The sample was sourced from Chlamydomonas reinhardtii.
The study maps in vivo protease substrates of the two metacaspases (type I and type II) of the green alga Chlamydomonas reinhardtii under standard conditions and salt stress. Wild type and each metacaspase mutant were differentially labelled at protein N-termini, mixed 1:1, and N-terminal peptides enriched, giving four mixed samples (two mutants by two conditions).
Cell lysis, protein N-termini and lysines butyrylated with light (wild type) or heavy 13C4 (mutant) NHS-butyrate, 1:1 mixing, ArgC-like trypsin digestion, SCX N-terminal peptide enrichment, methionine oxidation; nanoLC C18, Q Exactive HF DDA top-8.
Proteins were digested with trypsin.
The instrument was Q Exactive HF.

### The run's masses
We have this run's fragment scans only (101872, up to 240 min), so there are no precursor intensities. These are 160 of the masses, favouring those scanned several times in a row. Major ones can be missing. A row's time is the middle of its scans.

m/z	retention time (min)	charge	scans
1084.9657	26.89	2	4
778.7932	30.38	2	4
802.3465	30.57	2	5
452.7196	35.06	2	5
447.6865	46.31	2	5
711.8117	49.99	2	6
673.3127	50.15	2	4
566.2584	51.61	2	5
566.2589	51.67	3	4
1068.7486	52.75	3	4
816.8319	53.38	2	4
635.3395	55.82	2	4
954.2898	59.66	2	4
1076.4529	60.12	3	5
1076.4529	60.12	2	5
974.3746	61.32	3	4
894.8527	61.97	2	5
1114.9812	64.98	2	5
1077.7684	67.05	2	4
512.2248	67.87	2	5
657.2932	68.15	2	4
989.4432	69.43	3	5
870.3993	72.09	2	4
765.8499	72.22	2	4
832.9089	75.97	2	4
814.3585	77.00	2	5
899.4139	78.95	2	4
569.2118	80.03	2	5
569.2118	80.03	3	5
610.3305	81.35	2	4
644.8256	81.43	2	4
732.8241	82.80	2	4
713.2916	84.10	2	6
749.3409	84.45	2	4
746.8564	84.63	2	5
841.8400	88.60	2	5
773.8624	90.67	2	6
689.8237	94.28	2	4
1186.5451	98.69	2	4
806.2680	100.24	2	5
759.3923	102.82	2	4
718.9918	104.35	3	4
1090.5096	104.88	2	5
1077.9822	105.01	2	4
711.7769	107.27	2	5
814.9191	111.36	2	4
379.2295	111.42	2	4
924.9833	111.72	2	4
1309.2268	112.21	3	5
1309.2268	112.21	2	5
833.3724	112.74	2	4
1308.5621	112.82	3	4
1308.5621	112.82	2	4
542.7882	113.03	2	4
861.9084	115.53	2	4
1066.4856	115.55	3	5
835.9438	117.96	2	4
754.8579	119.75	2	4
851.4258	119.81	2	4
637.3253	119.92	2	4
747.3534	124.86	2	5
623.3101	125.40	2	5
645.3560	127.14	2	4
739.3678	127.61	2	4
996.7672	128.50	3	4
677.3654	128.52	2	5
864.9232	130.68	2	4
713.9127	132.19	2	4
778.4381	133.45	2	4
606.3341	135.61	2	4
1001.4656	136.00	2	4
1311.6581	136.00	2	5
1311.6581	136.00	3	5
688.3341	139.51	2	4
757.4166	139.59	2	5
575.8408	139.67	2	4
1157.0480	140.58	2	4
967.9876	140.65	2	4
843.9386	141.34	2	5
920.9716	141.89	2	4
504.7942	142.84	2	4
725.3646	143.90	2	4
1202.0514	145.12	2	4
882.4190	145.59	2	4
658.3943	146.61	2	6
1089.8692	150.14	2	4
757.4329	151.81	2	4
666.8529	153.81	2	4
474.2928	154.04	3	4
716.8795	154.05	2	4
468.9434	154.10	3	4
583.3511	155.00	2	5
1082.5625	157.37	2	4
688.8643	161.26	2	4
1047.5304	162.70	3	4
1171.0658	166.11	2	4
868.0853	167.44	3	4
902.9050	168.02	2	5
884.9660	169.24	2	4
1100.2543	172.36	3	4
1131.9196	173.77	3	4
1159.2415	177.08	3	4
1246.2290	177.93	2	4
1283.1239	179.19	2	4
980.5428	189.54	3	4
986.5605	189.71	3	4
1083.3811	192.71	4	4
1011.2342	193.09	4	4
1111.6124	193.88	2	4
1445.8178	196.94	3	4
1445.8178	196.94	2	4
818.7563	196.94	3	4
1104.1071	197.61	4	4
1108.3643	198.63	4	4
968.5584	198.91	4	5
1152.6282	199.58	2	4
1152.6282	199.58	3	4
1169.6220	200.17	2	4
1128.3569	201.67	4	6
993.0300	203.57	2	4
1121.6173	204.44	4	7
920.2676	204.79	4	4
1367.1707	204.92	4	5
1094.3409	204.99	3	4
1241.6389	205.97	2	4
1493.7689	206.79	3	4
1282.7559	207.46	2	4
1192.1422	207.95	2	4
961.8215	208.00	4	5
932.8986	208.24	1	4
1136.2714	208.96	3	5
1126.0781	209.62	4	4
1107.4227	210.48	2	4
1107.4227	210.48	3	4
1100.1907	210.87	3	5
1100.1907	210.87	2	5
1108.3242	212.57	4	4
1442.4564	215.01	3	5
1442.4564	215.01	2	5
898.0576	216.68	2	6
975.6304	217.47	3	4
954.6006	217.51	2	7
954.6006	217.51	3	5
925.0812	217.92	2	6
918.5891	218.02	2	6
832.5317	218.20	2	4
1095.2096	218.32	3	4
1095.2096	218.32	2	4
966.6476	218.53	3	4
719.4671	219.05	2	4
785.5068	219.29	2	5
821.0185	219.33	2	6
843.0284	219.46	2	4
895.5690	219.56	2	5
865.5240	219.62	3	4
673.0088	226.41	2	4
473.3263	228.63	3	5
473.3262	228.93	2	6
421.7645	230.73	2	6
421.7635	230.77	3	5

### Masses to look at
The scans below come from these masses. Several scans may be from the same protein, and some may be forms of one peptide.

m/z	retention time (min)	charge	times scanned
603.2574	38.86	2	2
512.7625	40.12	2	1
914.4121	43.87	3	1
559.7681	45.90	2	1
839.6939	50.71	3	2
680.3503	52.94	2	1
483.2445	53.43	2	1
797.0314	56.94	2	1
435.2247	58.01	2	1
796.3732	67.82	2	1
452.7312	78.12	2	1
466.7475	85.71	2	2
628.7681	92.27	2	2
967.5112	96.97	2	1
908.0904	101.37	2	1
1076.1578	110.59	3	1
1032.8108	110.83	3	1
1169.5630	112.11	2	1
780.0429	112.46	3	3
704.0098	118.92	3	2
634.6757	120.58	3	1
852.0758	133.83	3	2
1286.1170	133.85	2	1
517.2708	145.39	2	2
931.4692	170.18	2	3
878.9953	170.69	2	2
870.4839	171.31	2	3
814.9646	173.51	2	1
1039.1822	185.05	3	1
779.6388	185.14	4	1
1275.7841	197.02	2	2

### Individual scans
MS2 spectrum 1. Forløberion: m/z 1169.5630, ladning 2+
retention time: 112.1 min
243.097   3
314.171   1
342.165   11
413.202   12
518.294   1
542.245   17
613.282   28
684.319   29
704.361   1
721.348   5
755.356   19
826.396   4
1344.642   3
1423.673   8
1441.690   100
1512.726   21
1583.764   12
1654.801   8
Fragment assignments: y4 at 518.29; y6 +GE at 704.36; y12 at 1344.64; y13 +P at 1441.69; y13++ at 721.35; y14 +A at 1512.73; y15 +A at 1583.76; y16 +A at 1654.80; b2 +(+42.01)-AE at 243.10; b3 +V at 342.17; b4 +A at 413.20; b5 +E at 542.25; b6 +A at 613.28; b7 +A at 684.32; b8 +A at 755.36; b9 +A at 826.40; y13-H2O at 1423.67; a3 at 314.17
Assignment: (+42.01)-AEVAEAAAAAPPATQENGEEITR
Chance of being right: 99%

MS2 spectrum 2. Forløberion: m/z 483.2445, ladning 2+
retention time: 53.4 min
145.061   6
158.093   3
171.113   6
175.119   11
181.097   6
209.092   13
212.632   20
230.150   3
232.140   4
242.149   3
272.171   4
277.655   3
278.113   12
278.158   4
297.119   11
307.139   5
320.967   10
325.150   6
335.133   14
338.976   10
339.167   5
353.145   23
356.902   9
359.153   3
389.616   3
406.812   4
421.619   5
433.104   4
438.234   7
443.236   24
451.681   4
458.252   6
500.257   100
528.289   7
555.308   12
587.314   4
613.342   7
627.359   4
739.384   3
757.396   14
Fragment assignments: y1 +R at 175.12; y2 +G at 232.14; y4 +PN at 443.24; y5 +G at 500.26; y6 +L at 613.34; y8 +SG at 757.40; b2 +(-17.03)-QP at 209.09; b4 +SG at 353.15; y1-NH3 at 158.09; y8-H2O at 739.38; b3-H2O at 278.11; b4-H2O at 335.13; a2 at 181.10; a4 at 325.15; internal-SG at 145.06; internal-GL at 171.11
Assignment: (-17.03)-QPSGLGPNGR
Chance of being right: 99%

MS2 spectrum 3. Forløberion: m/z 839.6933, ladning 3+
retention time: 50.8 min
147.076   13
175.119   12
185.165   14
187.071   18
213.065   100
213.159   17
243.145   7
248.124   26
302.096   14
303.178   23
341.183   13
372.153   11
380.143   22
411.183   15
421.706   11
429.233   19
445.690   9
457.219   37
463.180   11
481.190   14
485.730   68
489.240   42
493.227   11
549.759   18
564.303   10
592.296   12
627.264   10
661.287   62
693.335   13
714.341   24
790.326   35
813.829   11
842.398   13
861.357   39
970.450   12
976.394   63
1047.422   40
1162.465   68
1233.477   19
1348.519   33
Fragment assignments: y1 +R at 175.12; y3 +AG at 303.18; y5 +GE at 489.24; y7 +GD at 661.29; y8 +E at 790.33; y9 +A at 861.36; y10 +D at 976.39; y11 +A at 1047.42; y12 +D at 1162.47; y13 +A at 1233.48; y14 +D at 1348.52; b4 at 341.18; b8 at 714.34; b10 +AG at 842.40; b12 +AG at 970.45; internal-AD at 187.07; internal-DAD at 302.10
Assignment: TPAATSNAAGAGAGADADADAEGDGEAGR
Chance of being right: 99%

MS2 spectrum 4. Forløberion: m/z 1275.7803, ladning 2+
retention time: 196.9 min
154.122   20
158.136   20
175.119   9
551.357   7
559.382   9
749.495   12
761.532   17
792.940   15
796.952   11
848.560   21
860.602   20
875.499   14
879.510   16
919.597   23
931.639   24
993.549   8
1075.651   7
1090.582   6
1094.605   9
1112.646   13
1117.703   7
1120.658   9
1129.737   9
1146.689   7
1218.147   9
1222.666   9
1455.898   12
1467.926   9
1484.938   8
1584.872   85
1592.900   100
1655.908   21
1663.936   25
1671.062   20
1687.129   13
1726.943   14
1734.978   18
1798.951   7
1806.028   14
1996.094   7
Fragment assignments: no assignments
Assignment: unknown

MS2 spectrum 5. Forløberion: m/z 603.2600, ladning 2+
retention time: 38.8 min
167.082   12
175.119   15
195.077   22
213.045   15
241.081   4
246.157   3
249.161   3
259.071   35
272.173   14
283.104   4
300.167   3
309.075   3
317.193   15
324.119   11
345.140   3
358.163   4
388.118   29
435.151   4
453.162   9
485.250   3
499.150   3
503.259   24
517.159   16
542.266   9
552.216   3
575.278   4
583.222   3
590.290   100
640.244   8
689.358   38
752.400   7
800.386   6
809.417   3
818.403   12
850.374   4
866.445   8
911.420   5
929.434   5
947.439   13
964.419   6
Fragment assignments: y1 +R at 175.12; y2 +A at 246.16; y3 +A at 317.19; y5 +GE at 503.26; y6 +S at 590.29; y7 +V at 689.36; y8 +E at 818.40; y9 +E at 947.44; b2 +(-17.03)-QM(+15.99) at 259.07; b3 +E at 388.12; b4 +E at 517.16; y3-NH3 at 300.17; y5-H2O at 485.25; y8-H2O at 800.39; y9-H2O at 929.43; b2-CH4SO at 195.08; b3-CH4SO at 324.12; b4-CH4SO at 453.16; b4-H2O at 499.15; internal-SGEA at 345.14; internal-EEV at 358.16
Assignment: (-17.03)-QM(+15.99)EEVSGEAAR
Chance of being right: 99%

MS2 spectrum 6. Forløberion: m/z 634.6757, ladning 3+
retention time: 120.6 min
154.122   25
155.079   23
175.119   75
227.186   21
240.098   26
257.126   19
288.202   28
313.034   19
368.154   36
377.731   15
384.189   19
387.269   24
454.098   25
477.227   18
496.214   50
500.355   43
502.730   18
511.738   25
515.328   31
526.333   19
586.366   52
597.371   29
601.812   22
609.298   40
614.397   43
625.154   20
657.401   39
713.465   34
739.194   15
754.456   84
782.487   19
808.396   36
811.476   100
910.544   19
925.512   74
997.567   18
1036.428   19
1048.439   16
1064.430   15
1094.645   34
Fragment assignments: y1 +R at 175.12; y5 at 515.33; y6 +A at 586.37; y7 +A at 657.40; y8 +P at 754.46; y8++ at 377.73; y9 +G at 811.48; y10 +V at 910.54; y11 +S at 997.57; b2 +(-17.03)-QQ at 240.10; b3 +Q at 368.15; b4 +Q at 496.21; b5 +L at 609.30; b7 +QA at 808.40; internal-QQ at 257.13; internal-QAPS at 384.19
Assignment: (-17.03)-QQQQLQAPSVGPAAAAVVR
Chance of being right: 99%

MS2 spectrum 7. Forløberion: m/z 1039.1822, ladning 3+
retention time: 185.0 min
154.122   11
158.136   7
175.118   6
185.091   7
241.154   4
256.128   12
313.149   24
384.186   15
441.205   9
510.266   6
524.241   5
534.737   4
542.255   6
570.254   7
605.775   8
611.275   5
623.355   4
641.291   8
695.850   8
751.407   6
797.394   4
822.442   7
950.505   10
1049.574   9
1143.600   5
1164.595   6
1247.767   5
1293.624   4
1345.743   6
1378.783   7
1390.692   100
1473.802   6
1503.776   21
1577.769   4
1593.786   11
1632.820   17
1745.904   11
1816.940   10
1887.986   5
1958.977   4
Fragment assignments: y1 +R at 175.12; y4 +STF at 510.27; y5 +L at 623.36; y6 +Q at 751.41; y7 +A at 822.44; y8 +Q at 950.51; y9 +V at 1049.57; y10 +D at 1164.60; y12 +PE at 1390.69; y12++ at 695.85; y13 +L at 1503.78; y14 +E at 1632.82; y15 +L at 1745.90; y16 +A at 1816.94; y17 +A at 1887.99; b2 +(+42.01)-AA at 185.09; b3 +A at 256.13; b4 +G at 313.15; b5 +A at 384.19; b6 +G at 441.21; b7 +T at 542.26; b7-H2O at 524.24; b8-H2O at 611.28
Assignment: (+42.01)-AAAGAGTSGSGAGGAAAAALELPEDVQAQLSTFR
Chance of being right: 99%

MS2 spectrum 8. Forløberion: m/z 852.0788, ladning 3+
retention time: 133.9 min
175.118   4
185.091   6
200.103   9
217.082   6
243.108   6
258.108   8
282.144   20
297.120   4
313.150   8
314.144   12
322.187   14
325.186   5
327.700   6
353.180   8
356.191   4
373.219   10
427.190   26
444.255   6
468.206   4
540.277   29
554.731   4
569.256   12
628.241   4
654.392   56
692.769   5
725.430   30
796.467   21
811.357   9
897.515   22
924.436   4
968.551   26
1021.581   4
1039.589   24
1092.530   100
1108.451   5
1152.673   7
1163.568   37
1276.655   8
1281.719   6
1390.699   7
Fragment assignments: y1 +R at 175.12; y3 +PT at 373.22; y4 +A at 444.26; y6 +PL at 654.39; y6++ at 327.70; y7 +A at 725.43; y8 +A at 796.47; y9 +T at 897.52; y10 +A at 968.55; y11 +A at 1039.59; y12 +L at 1152.67; y13 +E at 1281.72; b3 +(-17.03)-QVA at 282.14; b4 +A at 353.18; b5 +D at 468.21; b6 +T at 569.26; y3-NH3 at 356.19; y11-H2O at 1021.58; b12-H2O at 1108.45; a4 at 325.19; internal-AQ at 200.10; internal-DT at 217.08; internal-AAD at 258.11
Assignment: (-17.03)-QVAADTGDDAQAM(+15.99)ELAATAAPLAPTR
Chance of being right: 99%

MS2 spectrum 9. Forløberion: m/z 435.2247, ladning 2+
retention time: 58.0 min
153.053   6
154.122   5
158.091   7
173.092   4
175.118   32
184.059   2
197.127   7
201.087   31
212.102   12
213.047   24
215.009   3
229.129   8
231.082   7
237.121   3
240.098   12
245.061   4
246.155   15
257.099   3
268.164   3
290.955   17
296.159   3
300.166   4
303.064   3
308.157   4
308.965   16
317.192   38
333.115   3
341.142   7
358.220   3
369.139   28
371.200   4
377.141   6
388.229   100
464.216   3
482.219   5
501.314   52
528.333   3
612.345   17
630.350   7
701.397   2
Fragment assignments: y1 +R at 175.12; y2 +A at 246.16; y3 +A at 317.19; y4 +A at 388.23; y5 +L at 501.31; y6 +E at 630.35; y7 +A at 701.40; b3 +(-17.03)-QGA at 240.10; b4 +E at 369.14; b5 +L at 482.22; y1-NH3 at 158.09; y2-NH3 at 229.13; y3-NH3 at 300.17; y4-NH3 at 371.20; y6-H2O at 612.35; b5-H2O at 464.22; a3 at 212.10; a4 at 341.14; internal-AE-CO at 173.09; internal-AE at 201.09
Assignment: (-17.03)-QGAELAAAR
Chance of being right: 99%

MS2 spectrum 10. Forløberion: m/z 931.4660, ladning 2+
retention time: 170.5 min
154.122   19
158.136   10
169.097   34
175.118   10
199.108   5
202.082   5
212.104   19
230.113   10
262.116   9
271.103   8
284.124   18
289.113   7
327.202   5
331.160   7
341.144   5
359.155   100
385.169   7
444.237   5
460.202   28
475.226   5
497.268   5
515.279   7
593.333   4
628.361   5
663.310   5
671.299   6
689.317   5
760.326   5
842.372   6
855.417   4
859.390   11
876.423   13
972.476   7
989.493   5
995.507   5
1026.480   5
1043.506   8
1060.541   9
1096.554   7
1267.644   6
Fragment assignments: y4 at 359.16; y5 +T at 460.20; y7 +TQ at 689.32; b2 +SN at 202.08; b3 +S at 289.11; b6 +LNF at 663.31; b8 +NV at 876.42; b9 +L at 989.49; b10 +A at 1060.54; y4-H2O at 341.14; y7-H2O at 671.30; y9-H2O at 855.42; b3-H2O at 271.10; b4-NH3 at 385.17; b7-NH3 at 760.33; b8-NH3 at 859.39; b9-NH3 at 972.48; b10-NH3 at 1043.51; internal-PA at 169.10; internal-TP at 199.11; internal-TQ-H2O at 212.10; internal-TQ at 230.11; internal-NF at 262.12; internal-PAD at 284.12; internal-NVL at 327.20; internal-TQT at 331.16; internal-NFNV at 475.23
Assignment: SNSLNFNVLALTQTPADG
Chance of being right: 99%

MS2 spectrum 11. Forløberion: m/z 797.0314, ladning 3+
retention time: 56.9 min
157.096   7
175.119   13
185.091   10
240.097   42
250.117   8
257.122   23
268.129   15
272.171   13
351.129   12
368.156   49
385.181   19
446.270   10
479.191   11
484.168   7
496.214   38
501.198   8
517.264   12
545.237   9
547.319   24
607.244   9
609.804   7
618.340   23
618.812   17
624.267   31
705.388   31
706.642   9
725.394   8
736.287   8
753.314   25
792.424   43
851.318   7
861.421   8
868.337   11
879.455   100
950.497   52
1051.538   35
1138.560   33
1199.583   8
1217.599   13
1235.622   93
Fragment assignments: y1 +R at 175.12; y4 +ATV at 446.27; y5 +T at 547.32; y7 +SA at 705.39; y8 +S at 792.42; y9 +S at 879.46; y10 +A at 950.50; y11 +T at 1051.54; y12 +S at 1138.56; y13 +P at 1235.62; b2 +(-17.03)-QQ at 240.10; b3 +Q at 368.16; b4 +Q at 496.21; b5 +Q at 624.27; b6 +E at 753.31; b7 +D at 868.34; y11-H2O++ at 517.26; y13-H2O at 1217.60; y13-NH3++ at 609.80; b3-NH3 at 351.13; b4-NH3 at 479.19; b5-NH3 at 607.24; b6-NH3 at 736.29; b7-NH3 at 851.32; internal-PS-CO at 157.10; internal-PS at 185.09; internal-QQ at 257.12; internal-QQQ at 385.18
Assignment: (-17.03)-QQQQQEDAGGTPSTASSSATATVR
Chance of being right: 99%

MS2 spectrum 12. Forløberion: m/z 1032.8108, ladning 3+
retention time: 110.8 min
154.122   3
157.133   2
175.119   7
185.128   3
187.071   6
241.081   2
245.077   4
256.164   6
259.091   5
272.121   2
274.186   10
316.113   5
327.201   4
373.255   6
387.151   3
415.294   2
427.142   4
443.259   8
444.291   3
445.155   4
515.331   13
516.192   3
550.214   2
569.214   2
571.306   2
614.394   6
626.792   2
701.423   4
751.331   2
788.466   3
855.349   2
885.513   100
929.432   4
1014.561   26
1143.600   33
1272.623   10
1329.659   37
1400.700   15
Fragment assignments: y1 +R at 175.12; y2 +V at 274.19; y3 +V at 373.26; y4 +A at 444.29; y5 +A at 515.33; y6 +V at 614.39; y7 +S at 701.42; y8 +S at 788.47; y9 +P at 885.51; y9++ at 443.26; y10 +E at 1014.56; y11 +E at 1143.60; y12 +E at 1272.62; y13 +G at 1329.66; y14 +A at 1400.70; b2 +AL at 185.13; b3 +A at 256.16; b4 +A at 327.20; b12-H2O at 929.43; a2 at 157.13; internal-GE at 187.07; internal-EE-H2O at 241.08; internal-ED at 245.08; internal-EE at 259.09; internal-AAE at 272.12; internal-AED at 316.11; internal-AAED at 387.15; internal-AEDE at 445.16
Assignment: ALAASSSAGSGSAYAAEDEAGEEEPSSVAAVVR
Chance of being right: 99%

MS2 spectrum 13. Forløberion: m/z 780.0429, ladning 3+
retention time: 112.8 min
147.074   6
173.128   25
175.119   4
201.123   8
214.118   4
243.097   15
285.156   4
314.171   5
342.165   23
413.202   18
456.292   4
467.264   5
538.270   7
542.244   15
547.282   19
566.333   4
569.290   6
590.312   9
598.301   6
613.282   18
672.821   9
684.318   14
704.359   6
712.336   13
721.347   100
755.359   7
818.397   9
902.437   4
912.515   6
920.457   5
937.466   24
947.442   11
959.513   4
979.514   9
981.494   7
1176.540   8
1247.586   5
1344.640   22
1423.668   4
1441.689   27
Same neutral mass as scan 1, at another charge. Recurring here: that scan's b5, b6, b7, b8, y6, y12, y13 and y13++.
Fragment assignments: y1 +R at 175.12; y6 at 704.36; y7 +N at 818.40; y8 +E at 947.44; y10 +TQ at 1176.54; y11 +A at 1247.59; y12 +P at 1344.64; y12++ at 672.82; y13 +P at 1441.69; y13++ at 721.35; b2 +(+42.01)-AE at 243.10; b3 +V at 342.17; b4 +A at 413.20; b5 +E at 542.24; b6 +A at 613.28; b7 +A at 684.32; b8 +A at 755.36; y13-H2O at 1423.67; y13-H2O++ at 712.34; a3 at 314.17; internal-AAA at 214.12; internal-AAAA at 285.16
Assignment: (+42.01)-AEVAEAAAAAPPATQENGEEITR
Chance of being right: 99%

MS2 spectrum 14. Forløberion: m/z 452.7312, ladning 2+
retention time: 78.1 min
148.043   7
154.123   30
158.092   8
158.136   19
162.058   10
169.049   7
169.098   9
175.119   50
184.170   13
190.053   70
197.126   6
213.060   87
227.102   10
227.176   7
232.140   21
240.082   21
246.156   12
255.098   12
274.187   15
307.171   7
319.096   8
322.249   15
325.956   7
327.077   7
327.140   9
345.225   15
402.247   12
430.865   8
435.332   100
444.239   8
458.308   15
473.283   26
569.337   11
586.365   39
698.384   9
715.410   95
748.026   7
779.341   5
Fragment assignments: y1 +R at 175.12; y2 +G at 232.14; y3 +L at 345.23; y4 +L at 458.31; y5 +Q at 586.37; y6 +E at 715.41; b1 +(+42.01)-M(+15.99) at 190.05; b2 +E at 319.10; y1-NH3 at 158.09; y5-NH3 at 569.34; y6-NH3 at 698.38; b2-CH4SO at 255.10; a1 at 162.06; internal-LL at 227.18
Assignment: (+42.01)-M(+15.99)EQLLGR
Chance of being right: 95%

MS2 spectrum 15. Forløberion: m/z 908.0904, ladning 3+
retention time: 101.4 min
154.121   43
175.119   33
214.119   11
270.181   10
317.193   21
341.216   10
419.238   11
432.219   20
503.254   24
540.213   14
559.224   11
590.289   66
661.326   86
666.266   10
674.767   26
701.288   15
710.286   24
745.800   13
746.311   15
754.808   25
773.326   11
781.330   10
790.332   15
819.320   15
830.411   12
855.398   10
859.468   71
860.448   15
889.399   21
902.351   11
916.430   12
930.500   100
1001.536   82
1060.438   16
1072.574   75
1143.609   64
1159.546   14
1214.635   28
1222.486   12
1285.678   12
Fragment assignments: y1 +R at 175.12; y3 +AA at 317.19; y4 +D at 432.22; y5 +A at 503.25; y6 +S at 590.29; y7 +A at 661.33; y8 +K(+70.04) at 859.47; y9 +A at 930.50; y10 +A at 1001.54; y11 +A at 1072.57; y12 +A at 1143.61; y14 +AA at 1285.68; b12 at 819.32; b17 at 1222.49; b9-H2O at 540.21; b13-H2O at 902.35; b15-H2O at 1060.44; internal-AAA at 214.12; internal-AK(+70.04) at 270.18; internal-AAK(+70.04) at 341.22
Assignment: SGGGGGGGASSSTGTGSGSAAAAAAAK(+70.04)ASADAAR
Chance of being right: 40%
Also possible: anything else 60%

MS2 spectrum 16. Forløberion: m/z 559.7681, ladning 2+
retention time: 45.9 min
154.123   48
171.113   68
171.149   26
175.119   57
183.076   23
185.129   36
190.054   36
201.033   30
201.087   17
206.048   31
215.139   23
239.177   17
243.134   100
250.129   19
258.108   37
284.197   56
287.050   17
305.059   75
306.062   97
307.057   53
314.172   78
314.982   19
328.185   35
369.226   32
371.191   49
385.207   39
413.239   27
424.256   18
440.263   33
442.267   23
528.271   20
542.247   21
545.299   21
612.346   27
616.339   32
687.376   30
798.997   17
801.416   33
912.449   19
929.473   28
Fragment assignments: y1 +R at 175.12; y4 +ELQ at 545.30; y5 +A at 616.34; y6 +A at 687.38; y7 +N at 801.42; y8 +Q at 929.47; b1 +(+42.01)-M(+15.99) at 190.05; y4-NH3 at 528.27; y8-NH3 at 912.45
Assignment: (+42.01)-M(+15.99)QNAAELQR
Chance of being right: 99%

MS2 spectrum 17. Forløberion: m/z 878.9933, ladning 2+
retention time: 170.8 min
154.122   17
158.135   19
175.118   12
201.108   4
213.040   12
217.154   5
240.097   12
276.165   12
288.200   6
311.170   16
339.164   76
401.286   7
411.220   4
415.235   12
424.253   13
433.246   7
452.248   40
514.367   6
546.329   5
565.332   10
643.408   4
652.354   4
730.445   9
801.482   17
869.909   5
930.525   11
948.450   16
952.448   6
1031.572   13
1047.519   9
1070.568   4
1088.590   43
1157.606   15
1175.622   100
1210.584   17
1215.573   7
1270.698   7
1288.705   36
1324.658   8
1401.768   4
Fragment assignments: y1 +R at 175.12; y2 +L at 288.20; y3 +I at 401.29; y4 +I at 514.37; y5 +E at 643.41; y6 +S at 730.45; y7 +A at 801.48; y8 +E at 930.53; y9 +T at 1031.57; y10 +G at 1088.59; y11 +S at 1175.62; y12 +L at 1288.71; y13 +L at 1401.77; y10-H2O at 1070.57; y11-H2O at 1157.61; y12-H2O at 1270.70; b2-NH3 at 240.10; b3-NH3 at 339.16; b4-NH3 at 452.25; b5-NH3 at 565.33; b6-NH3 at 652.35
Assignment: QQVLLSGTEASEIILR
Chance of being right: 99%

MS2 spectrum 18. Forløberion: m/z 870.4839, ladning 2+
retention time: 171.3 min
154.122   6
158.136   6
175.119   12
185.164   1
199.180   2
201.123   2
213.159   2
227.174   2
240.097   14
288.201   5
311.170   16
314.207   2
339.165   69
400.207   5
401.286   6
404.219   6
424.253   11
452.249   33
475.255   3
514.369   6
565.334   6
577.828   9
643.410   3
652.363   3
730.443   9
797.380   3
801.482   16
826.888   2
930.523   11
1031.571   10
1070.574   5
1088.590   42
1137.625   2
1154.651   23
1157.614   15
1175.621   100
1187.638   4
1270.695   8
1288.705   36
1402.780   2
Relative to scan 17, this peptide measures about 17.02 Da lighter. The peaks in common include that scan's y5, y6, y7, y8, y9, y10, y11 and y12.
Fragment assignments: y1 +R at 175.12; y2 +L at 288.20; y3 +I at 401.29; y4 +I at 514.37; y5 +E at 643.41; y6 +S at 730.44; y7 +A at 801.48; y8 +E at 930.52; y9 +T at 1031.57; y10 +G at 1088.59; y11 +S at 1175.62; y12 +L at 1288.71; b2 +(-17.03)-QQ at 240.10; b3 +V at 339.17; b4 +L at 452.25; b5 +L at 565.33; b6 +S at 652.36; y10-H2O at 1070.57; y11-H2O at 1157.61; y12-H2O at 1270.70; a3 at 311.17; a4 at 424.25; internal-VL-CO at 185.16; internal-LL-CO at 199.18; internal-LS at 201.12; internal-VL at 213.16; internal-LL at 227.17; internal-LLS at 314.21
Assignment: (-17.03)-QQVLLSGTEASEIILR
Chance of being right: 99%

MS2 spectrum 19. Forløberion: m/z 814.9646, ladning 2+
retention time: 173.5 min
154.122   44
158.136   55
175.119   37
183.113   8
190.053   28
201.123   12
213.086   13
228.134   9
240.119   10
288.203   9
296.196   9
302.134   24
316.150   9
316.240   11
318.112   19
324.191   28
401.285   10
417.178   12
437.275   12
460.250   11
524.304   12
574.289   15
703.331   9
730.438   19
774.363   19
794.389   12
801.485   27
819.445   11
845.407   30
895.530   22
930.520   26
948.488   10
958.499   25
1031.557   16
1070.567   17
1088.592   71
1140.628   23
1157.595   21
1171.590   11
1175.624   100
Compared with scan 17, this peptide measures about 128.06 Da lighter. Shared peaks include scan 17's y1, y2, y3, y6, y7, y8, y10 and y11.
Fragment assignments: y1 +R at 175.12; y2 +L at 288.20; y3 +I at 401.29; y6 +SEI at 730.44; y7 +A at 801.49; y8 +E at 930.52; y10 +GT at 1088.59; y11 +S at 1175.62; b2 +QV at 228.13; b3-NH3 at 324.19; b4-NH3 at 437.28; b5-NH3 at 524.30; internal-LS-H2O at 183.11; internal-LS at 201.12; internal-TEA at 302.13
Assignment: QVLLSGTEASEIILR
Chance of being right: 99%

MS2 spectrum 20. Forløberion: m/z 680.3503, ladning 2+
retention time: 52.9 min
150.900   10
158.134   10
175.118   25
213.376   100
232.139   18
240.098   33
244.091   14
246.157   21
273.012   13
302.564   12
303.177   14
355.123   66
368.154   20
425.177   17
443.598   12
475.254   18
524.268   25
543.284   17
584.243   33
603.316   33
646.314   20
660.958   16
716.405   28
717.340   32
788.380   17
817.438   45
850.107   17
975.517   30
Fragment assignments: y1 +R at 175.12; y2 +G at 232.14; y3 +A at 303.18; y5 +TA at 475.25; y6 +Q at 603.32; y7 +L at 716.41; y8 +T at 817.44; y10 +GT at 975.52; y11-H2O++ at 543.28; b2-NH3 at 240.10; b3-NH3 at 368.15; b4-NH3 at 425.18
Assignment: QQQGTTLQTAAGR
Chance of being right: 99%

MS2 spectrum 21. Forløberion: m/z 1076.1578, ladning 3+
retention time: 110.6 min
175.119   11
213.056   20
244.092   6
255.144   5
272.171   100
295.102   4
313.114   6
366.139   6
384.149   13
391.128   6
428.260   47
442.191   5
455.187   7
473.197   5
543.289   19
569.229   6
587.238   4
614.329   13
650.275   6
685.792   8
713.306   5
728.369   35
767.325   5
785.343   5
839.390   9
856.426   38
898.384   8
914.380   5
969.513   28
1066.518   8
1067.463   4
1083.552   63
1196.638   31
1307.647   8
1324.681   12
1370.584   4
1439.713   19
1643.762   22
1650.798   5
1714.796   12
Fragment assignments: y1 +R at 175.12; y2 +P at 272.17; y4 +GV at 428.26; y5 +D at 543.29; y6 +A at 614.33; y7 +N at 728.37; y8 +Q at 856.43; y9 +L at 969.51; y10 +N at 1083.55; y11 +L at 1196.64; y12 +Q at 1324.68; y13 +D at 1439.71; y15 +GM(+15.99) at 1643.76; y16 +A at 1714.80; b2 +EN at 244.09; b5 +SAA at 473.20; b7 +GG at 587.24; b9 +PT at 785.34; b10 +E at 914.38; b15 at 1370.58; y2-NH3 at 255.14; y8-NH3 at 839.39; y10-NH3 at 1066.52; b3-H2O at 313.11; b4-H2O at 384.15; b5-H2O at 455.19; b7-H2O at 569.23; b9-H2O at 767.33; internal-M(+15.99)DQ at 391.13; internal-PTEN at 442.19
Assignment: ENSAAGGPTENGVDAAAAGM(+15.99)DQLNLQNADGVPR
Chance of being right: 99%

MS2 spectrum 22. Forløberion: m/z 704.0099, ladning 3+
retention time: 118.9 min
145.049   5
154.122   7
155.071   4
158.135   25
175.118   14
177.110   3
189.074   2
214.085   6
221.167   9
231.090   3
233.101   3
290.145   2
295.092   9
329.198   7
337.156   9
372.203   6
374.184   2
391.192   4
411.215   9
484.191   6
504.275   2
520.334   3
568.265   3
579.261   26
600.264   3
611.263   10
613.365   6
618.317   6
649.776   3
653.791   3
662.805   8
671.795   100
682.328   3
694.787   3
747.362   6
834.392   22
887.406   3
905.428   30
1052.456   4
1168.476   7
Fragment assignments: no assignments
Assignment: none found

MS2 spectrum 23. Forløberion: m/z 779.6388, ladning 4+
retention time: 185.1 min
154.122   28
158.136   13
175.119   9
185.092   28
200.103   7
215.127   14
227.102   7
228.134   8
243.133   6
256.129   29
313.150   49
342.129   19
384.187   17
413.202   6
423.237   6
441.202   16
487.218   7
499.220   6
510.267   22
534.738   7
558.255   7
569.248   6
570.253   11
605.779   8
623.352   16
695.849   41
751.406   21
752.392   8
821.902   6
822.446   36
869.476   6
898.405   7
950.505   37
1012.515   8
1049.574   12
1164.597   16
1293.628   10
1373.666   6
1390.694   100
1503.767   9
The same neutral mass as scan 7, in a different charge state and at about the same time. The peaks in common include that scan's y6, y7, y8, y9, y10, y12, y12++ and y13.
Fragment assignments: y1 +R at 175.12; y3 +TF at 423.24; y4 +S at 510.27; y5 +L at 623.35; y6 +Q at 751.41; y7 +A at 822.45; y8 +Q at 950.51; y9 +V at 1049.57; y10 +D at 1164.60; y11 +E at 1293.63; y12 +P at 1390.69; y12++ at 695.85; y13 +L at 1503.77; y13++ at 752.39; b2 +(+42.01)-AA at 185.09; b3 +A at 256.13; b4 +G at 313.15; b5 +A at 384.19; y12-NH3 at 1373.67; a3 at 228.13; internal-QA at 200.10; internal-PE at 227.10; internal-LE at 243.13; internal-PED at 342.13
Assignment: (+42.01)-AAAGAGTSGSGAGGAAAAALELPEDVQAQLSTFR
Chance of being right: 99%

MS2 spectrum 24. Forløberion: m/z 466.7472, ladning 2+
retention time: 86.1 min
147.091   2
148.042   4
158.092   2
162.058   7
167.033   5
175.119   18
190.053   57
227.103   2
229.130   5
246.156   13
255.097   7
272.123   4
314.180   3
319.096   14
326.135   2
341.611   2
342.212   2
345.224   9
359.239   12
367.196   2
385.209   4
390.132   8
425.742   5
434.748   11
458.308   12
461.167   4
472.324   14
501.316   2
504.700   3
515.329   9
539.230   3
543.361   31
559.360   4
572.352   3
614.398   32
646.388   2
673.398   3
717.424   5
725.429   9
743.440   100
Fragment assignments: y1 +R at 175.12; y2 +A at 246.16; y3 +I at 359.24; y4 +L at 472.32; y5 +A at 543.36; y6 +A at 614.40; y7 +E at 743.44; b1 +(+42.01)-M(+15.99) at 190.05; b2 +E at 319.10; b3 +A at 390.13; b4 +A at 461.17; y1-NH3 at 158.09; y2-NH3 at 229.13; y3-NH3 at 342.21; y7-H2O at 725.43; b2-CH4SO at 255.10; b3-CH4SO at 326.14; a1 at 162.06; prec-CH4SO++ at 434.75; internal-EAA at 272.12; internal-EAAL at 385.21
Assignment: (+42.01)-M(+15.99)EAALIAR
Chance of being right: 99%

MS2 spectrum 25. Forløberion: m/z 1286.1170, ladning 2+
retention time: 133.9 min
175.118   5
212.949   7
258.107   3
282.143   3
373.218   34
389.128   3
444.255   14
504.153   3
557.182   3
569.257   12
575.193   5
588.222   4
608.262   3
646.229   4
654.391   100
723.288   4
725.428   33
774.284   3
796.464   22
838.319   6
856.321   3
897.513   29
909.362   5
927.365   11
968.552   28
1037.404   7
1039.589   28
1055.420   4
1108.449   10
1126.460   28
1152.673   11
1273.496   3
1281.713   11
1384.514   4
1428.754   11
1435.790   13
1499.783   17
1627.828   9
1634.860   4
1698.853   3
Against scan 8, the neutral mass is about 17.00 Da heavier. Shared peaks include that scan's y6, y7, y8, y9, y10, y11, y12 and y13.
Fragment assignments: y1 +R at 175.12; y3 +PT at 373.22; y4 +A at 444.26; y6 +PL at 654.39; y7 +A at 725.43; y8 +A at 796.46; y9 +T at 897.51; y10 +A at 968.55; y11 +A at 1039.59; y12 +L at 1152.67; y13 +E at 1281.71; y14 +M(+15.99) at 1428.75; y15 +A at 1499.78; y16 +Q at 1627.83; y15-CH4SO at 1435.79; b3-NH3 at 282.14; b6-NH3 at 569.26; b10-NH3 at 927.37; b11-NH3 at 1055.42; b12-NH3 at 1126.46; b13-NH3 at 1273.50; internal-AAD at 258.11; internal-DTGD at 389.13
Assignment: QVAADTGDDAQAM(+15.99)ELAATAAPLAPTR
Chance of being right: 99%

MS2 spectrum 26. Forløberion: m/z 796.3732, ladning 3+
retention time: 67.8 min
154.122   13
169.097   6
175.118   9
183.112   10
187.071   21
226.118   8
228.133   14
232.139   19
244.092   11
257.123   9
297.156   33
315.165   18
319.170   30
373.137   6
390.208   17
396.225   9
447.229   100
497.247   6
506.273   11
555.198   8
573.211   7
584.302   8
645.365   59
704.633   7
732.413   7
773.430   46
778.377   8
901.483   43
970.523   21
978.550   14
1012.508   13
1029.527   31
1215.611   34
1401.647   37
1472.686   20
Fragment assignments: y1 +R at 175.12; y2 +G at 232.14; y3 +S at 319.17; y4 +A at 390.21; y5 +G at 447.23; y6 +K(+70.04) at 645.37; y7 +Q at 773.43; y8 +Q at 901.48; y9 +Q at 1029.53; y11 +GE at 1215.61; y13 +GE at 1401.65; y14 +A at 1472.69; b3 +GAV at 228.13; b4 +S at 315.17; y9-NH3 at 1012.51; y9-H2O++ at 506.27; b4-H2O at 297.16; b5-H2O at 396.23; internal-GE at 187.07; internal-GGE at 244.09; internal-QQ at 257.12
Assignment: GAVSVGGEEEAGEGEQQQK(+70.04)GASGR
Chance of being right: 90%

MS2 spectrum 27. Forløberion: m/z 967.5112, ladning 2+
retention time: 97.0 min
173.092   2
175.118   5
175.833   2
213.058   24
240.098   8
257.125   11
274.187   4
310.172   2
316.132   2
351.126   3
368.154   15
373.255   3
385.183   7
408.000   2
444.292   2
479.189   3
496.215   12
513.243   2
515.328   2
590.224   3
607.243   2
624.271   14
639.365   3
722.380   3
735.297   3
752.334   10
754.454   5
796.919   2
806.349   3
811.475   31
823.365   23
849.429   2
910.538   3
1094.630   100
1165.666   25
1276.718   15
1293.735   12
Fragment assignments: y1 +R at 175.12; y2 +V at 274.19; y3 +V at 373.26; y4 +A at 444.29; y5 +A at 515.33; y8 +PAA at 754.45; y9 +G at 811.48; y10 +V at 910.54; y12 +PS at 1094.63; y13 +A at 1165.67; y14 +Q at 1293.74; b2 +QQ at 257.13; b3 +Q at 385.18; b4 +Q at 513.24; b2-NH3 at 240.10; b3-NH3 at 368.15; b4-NH3 at 496.22; b5-NH3 at 624.27; b6-NH3 at 752.33; b7-NH3 at 823.37
Assignment: QQQQQQAPSVGPAAAAVVR
Chance of being right: 99%

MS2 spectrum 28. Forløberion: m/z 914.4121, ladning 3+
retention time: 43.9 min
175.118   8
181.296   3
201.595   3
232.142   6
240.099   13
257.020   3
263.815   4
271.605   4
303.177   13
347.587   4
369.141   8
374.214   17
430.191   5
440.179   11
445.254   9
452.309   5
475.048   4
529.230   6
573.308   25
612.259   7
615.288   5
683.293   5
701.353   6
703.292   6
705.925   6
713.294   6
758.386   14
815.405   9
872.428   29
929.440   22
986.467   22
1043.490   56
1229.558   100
Fragment assignments: y1 +R at 175.12; y2 +G at 232.14; y3 +A at 303.18; y4 +A at 374.21; y5 +A at 445.25; y7 +GA at 573.31; y10 +GGA at 758.39; y11 +G at 815.41; y12 +G at 872.43; y13 +G at 929.44; y14 +G at 986.47; y15 +G at 1043.49; y17 +GE at 1229.56; y17++ at 615.29; b5 at 529.23; b2-H2O at 240.10; b3-H2O at 369.14; b4-H2O at 440.18; b6-H2O at 612.26; b7-H2O at 683.29
Assignment: EQEAATAGGGGGGAGGGGAVGEGGGGGGGAGAAAAGR
Chance of being right: 90%

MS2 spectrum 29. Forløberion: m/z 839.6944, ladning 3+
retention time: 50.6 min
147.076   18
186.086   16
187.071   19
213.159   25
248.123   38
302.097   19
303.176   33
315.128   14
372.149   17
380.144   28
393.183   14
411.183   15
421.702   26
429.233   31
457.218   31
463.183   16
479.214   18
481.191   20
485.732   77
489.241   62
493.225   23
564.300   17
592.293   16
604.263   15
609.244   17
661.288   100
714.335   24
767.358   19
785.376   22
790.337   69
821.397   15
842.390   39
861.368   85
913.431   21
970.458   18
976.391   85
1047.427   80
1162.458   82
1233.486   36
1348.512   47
The same precursor as scan 3 and at about the same time. Recurring here: scan 3's y7, y8, y9, y10, y11, y12, y13 and y14.
Fragment assignments: y3 +AGR at 303.18; y5 +GE at 489.24; y6 +D at 604.26; y7 +G at 661.29; y8 +E at 790.34; y9 +A at 861.37; y10 +D at 976.39; y11 +A at 1047.43; y12 +D at 1162.46; y13 +A at 1233.49; y14 +D at 1348.51; b8 at 714.34; b9 +A at 785.38; b10 +G at 842.39; b11 +A at 913.43; b12 +G at 970.46; b9-H2O at 767.36; internal-NA at 186.09; internal-AD at 187.07; internal-DAD at 302.10; internal-AGAD at 315.13
Assignment: TPAATSNAAGAGAGADADADAEGDGEAGR
Chance of being right: 99%

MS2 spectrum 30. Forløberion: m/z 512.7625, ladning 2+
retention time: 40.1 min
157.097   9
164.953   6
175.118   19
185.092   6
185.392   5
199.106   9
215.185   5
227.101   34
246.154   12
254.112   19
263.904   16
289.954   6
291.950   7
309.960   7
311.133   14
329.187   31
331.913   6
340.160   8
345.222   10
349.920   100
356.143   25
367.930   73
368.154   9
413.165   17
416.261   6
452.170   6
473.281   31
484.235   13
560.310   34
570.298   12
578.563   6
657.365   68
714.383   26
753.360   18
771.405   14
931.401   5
Fragment assignments: y1 +R at 175.12; y2 +A at 246.15; y3 +V at 345.22; y4 +A at 416.26; y5 +G at 473.28; y6 +S at 560.31; y7 +P at 657.37; y7++ at 329.19; y8 +G at 714.38; y9 +G at 771.41; b3 +(-17.03)-QAA at 254.11; b4 +G at 311.13; b5 +G at 368.15; a5 at 340.16; internal-PS-CO at 157.10; internal-PS at 185.09
Assignment: (-17.03)-QAAGGPSGAVAR
Chance of being right: 99%

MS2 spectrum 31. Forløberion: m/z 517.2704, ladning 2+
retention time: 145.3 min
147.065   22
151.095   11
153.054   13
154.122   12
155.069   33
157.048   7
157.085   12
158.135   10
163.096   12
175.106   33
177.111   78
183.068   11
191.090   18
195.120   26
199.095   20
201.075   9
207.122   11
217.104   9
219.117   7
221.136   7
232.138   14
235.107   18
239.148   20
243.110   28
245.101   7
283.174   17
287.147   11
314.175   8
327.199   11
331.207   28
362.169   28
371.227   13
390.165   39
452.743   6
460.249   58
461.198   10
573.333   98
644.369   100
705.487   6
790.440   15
Fragment assignments: y4 at 460.25; y5 +L at 573.33; y6 +A at 644.37; b3 +(+42.01)-M(+15.99)LS at 390.17; y6-NH3++ at 314.18; a3 at 362.17
Assignment: (+42.01)-M(+15.99)LSALPSTR
Chance of being right: 30%
Also possible: anything else 70%

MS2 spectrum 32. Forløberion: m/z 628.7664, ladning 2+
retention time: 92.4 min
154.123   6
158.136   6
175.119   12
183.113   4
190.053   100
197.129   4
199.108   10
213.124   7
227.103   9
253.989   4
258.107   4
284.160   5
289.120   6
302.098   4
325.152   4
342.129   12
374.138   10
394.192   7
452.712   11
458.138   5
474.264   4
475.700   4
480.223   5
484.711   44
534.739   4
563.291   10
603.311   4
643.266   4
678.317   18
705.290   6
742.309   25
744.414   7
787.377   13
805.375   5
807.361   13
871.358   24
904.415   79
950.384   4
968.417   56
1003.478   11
Fragment assignments: y1 +R at 175.12; y4 +AM(+15.99)S at 480.22; y6 +DF at 742.31; y7 +E at 871.36; y8 +P at 968.42; y8++ at 484.71; b1 +(+42.01)-M(+15.99) at 190.05; b2 +V at 289.12; y5-CH4SO at 563.29; y6-CH4SO at 678.32; y7-CH4SO at 807.36; y8-CH4SO at 904.42; y8-CH4SO++ at 452.71; y8-H2O++ at 475.70; y9-CH4SO at 1003.48; internal-VP at 197.13; internal-PE-CO at 199.11; internal-PE at 227.10; internal-PED at 342.13
Assignment: (+42.01)-M(+15.99)VPEDFAM(+15.99)SR
Chance of being right: 99%

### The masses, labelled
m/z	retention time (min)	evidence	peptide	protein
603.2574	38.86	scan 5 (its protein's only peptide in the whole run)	(-17.03)-QM(+15.99)EEVSGEAAR	histidine kinase (A0A2K3E007) (rests on one peptide)
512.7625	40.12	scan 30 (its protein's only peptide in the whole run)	(-17.03)-QAAGGPSGAVAR	C2H2-type domain-containing protein (A0A2K3CZE6) (rests on one peptide)
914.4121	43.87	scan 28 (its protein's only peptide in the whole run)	EQEAATAGGGGGGAGGGGAVGEGGGGGGGAGAAAAGR	Uncharacterized protein (A0A2K3DGH7) (rests on one peptide)
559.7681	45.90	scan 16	(+42.01)-M(+15.99)QNAAELQR	Uncharacterized protein (A0A2K3DX21)
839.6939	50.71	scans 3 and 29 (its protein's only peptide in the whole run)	TPAATSNAAGAGAGADADADAEGDGEAGR	Uncharacterized protein (A0A2K3E1S2) (rests on one peptide)
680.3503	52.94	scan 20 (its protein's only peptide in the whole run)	QQQGTTLQTAAGR	Uncharacterized protein (A0A2K3D5H0) (rests on one peptide)
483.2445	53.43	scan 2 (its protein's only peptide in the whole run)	(-17.03)-QPSGLGPNGR	Uncharacterized protein (A0A2K3CWY7) (rests on one peptide)
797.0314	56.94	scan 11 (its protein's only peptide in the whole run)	(-17.03)-QQQQQEDAGGTPSTASSSATATVR	UBX domain-containing protein (A0A2K3E4K5) (rests on one peptide)
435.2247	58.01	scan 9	(-17.03)-QGAELAAAR	Uncharacterized protein (A0A2K3DX21)
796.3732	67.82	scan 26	GAVSVGGEEEAGEGEQQQK(+70.04)GASGR	Uncharacterized protein (A8J927)
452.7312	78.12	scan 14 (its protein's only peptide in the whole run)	(+42.01)-M(+15.99)EQLLGR	Uncharacterized protein (A0A2K3DV47) (rests on one peptide)
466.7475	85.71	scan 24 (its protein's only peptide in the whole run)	(+42.01)-M(+15.99)EAALIAR	C-CAP/cofactor C-like domain-containing protein (A0A2K3DRA0) (rests on one peptide)
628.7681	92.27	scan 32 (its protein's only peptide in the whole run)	(+42.01)-M(+15.99)VPEDFAM(+15.99)SR	Uncharacterized protein (A0A2K3DE74) (rests on one peptide)
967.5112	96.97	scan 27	QQQQQQAPSVGPAAAAVVR	Protein kinase domain-containing protein (A0A2K3E5X3)
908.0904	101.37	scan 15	SGGGGGGGASSSTGTGSGSAAAAAAAK(+70.04)ASADAAR (only a guess)	Cytochrome P450 (A0A2K3DI95), if the peptide is right
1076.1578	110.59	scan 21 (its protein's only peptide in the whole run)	ENSAAGGPTENGVDAAAAGM(+15.99)DQLNLQNADGVPR	Uncharacterized protein (A8J5T5) (rests on one peptide)
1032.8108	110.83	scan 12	ALAASSSAGSGSAYAAEDEAGEEEPSSVAAVVR	SAP domain-containing protein (A0A0M5MUP5)
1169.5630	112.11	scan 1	(+42.01)-AEVAEAAAAAPPATQENGEEITR	Uncharacterized protein (A8J927)
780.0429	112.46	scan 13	(+42.01)-AEVAEAAAAAPPATQENGEEITR	Uncharacterized protein (A8J927)
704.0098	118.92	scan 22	unassigned	-
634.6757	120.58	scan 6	(-17.03)-QQQQLQAPSVGPAAAAVVR	a variant or close relative of Protein kinase domain-containing protein (A0A2K3E5X3)
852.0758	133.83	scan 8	(-17.03)-QVAADTGDDAQAM(+15.99)ELAATAAPLAPTR	SAP domain-containing protein (A0A0M5MUP5)
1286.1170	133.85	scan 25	QVAADTGDDAQAM(+15.99)ELAATAAPLAPTR	SAP domain-containing protein (A0A0M5MUP5)
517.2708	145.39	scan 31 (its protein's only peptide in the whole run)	(+42.01)-M(+15.99)LSALPSTR (only a guess)	Ycf49-like protein (A8IYQ9), if the peptide is right (rests on one peptide)
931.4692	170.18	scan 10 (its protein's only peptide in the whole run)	SNSLNFNVLALTQTPADG	Ubiquitin carboxyl-terminal hydrolase (A0A2K3DYK1) (rests on one peptide)
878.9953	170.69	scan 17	QQVLLSGTEASEIILR	CCT-beta (A0A2K3DG23)
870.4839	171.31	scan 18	(-17.03)-QQVLLSGTEASEIILR	CCT-beta (A0A2K3DG23)
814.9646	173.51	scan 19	QVLLSGTEASEIILR	CCT-beta (A0A2K3DG23)
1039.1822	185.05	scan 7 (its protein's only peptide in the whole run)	(+42.01)-AAAGAGTSGSGAGGAAAAALELPEDVQAQLSTFR	Nuclear nucleic acid-binding protein C1D (A0A2K3DSE2) (rests on one peptide)
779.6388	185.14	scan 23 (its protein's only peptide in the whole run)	(+42.01)-AAAGAGTSGSGAGGAAAAALELPEDVQAQLSTFR	Nuclear nucleic acid-binding protein C1D (A0A2K3DSE2) (rests on one peptide)
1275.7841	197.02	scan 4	unassigned	-

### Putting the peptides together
- Scans 1, 13 and 26: 2 peptides of Uncharacterized protein (CHLRE_06g278169v5, A8J927). These scans cover residues 2-24 and 459-482 of its 505 residues.
- Scans 6 and 27: 2 peptides of Protein kinase domain-containing protein (CHLRE_01g017750v5, A0A2K3E5X3) or of its close relatives.
- Scans 8, 12 and 25: 2 peptides of SAP domain-containing protein (CHLRE_15g635650v5, A0A0M5MUP5). These scans cover residues 1956-2014 of its 2794 residues.
- Scans 9 and 16: 2 peptides of Uncharacterized protein (CHLRE_03g170900v5, A0A2K3DX21). These scans cover residues 1-9 and 228-236 of its 404 residues.
- Scans 17, 18 and 19: 2 peptides of CCT-beta (CHLRE_09g416750v5, A0A2K3DG23). These scans cover residues 498-513 of its 526 residues.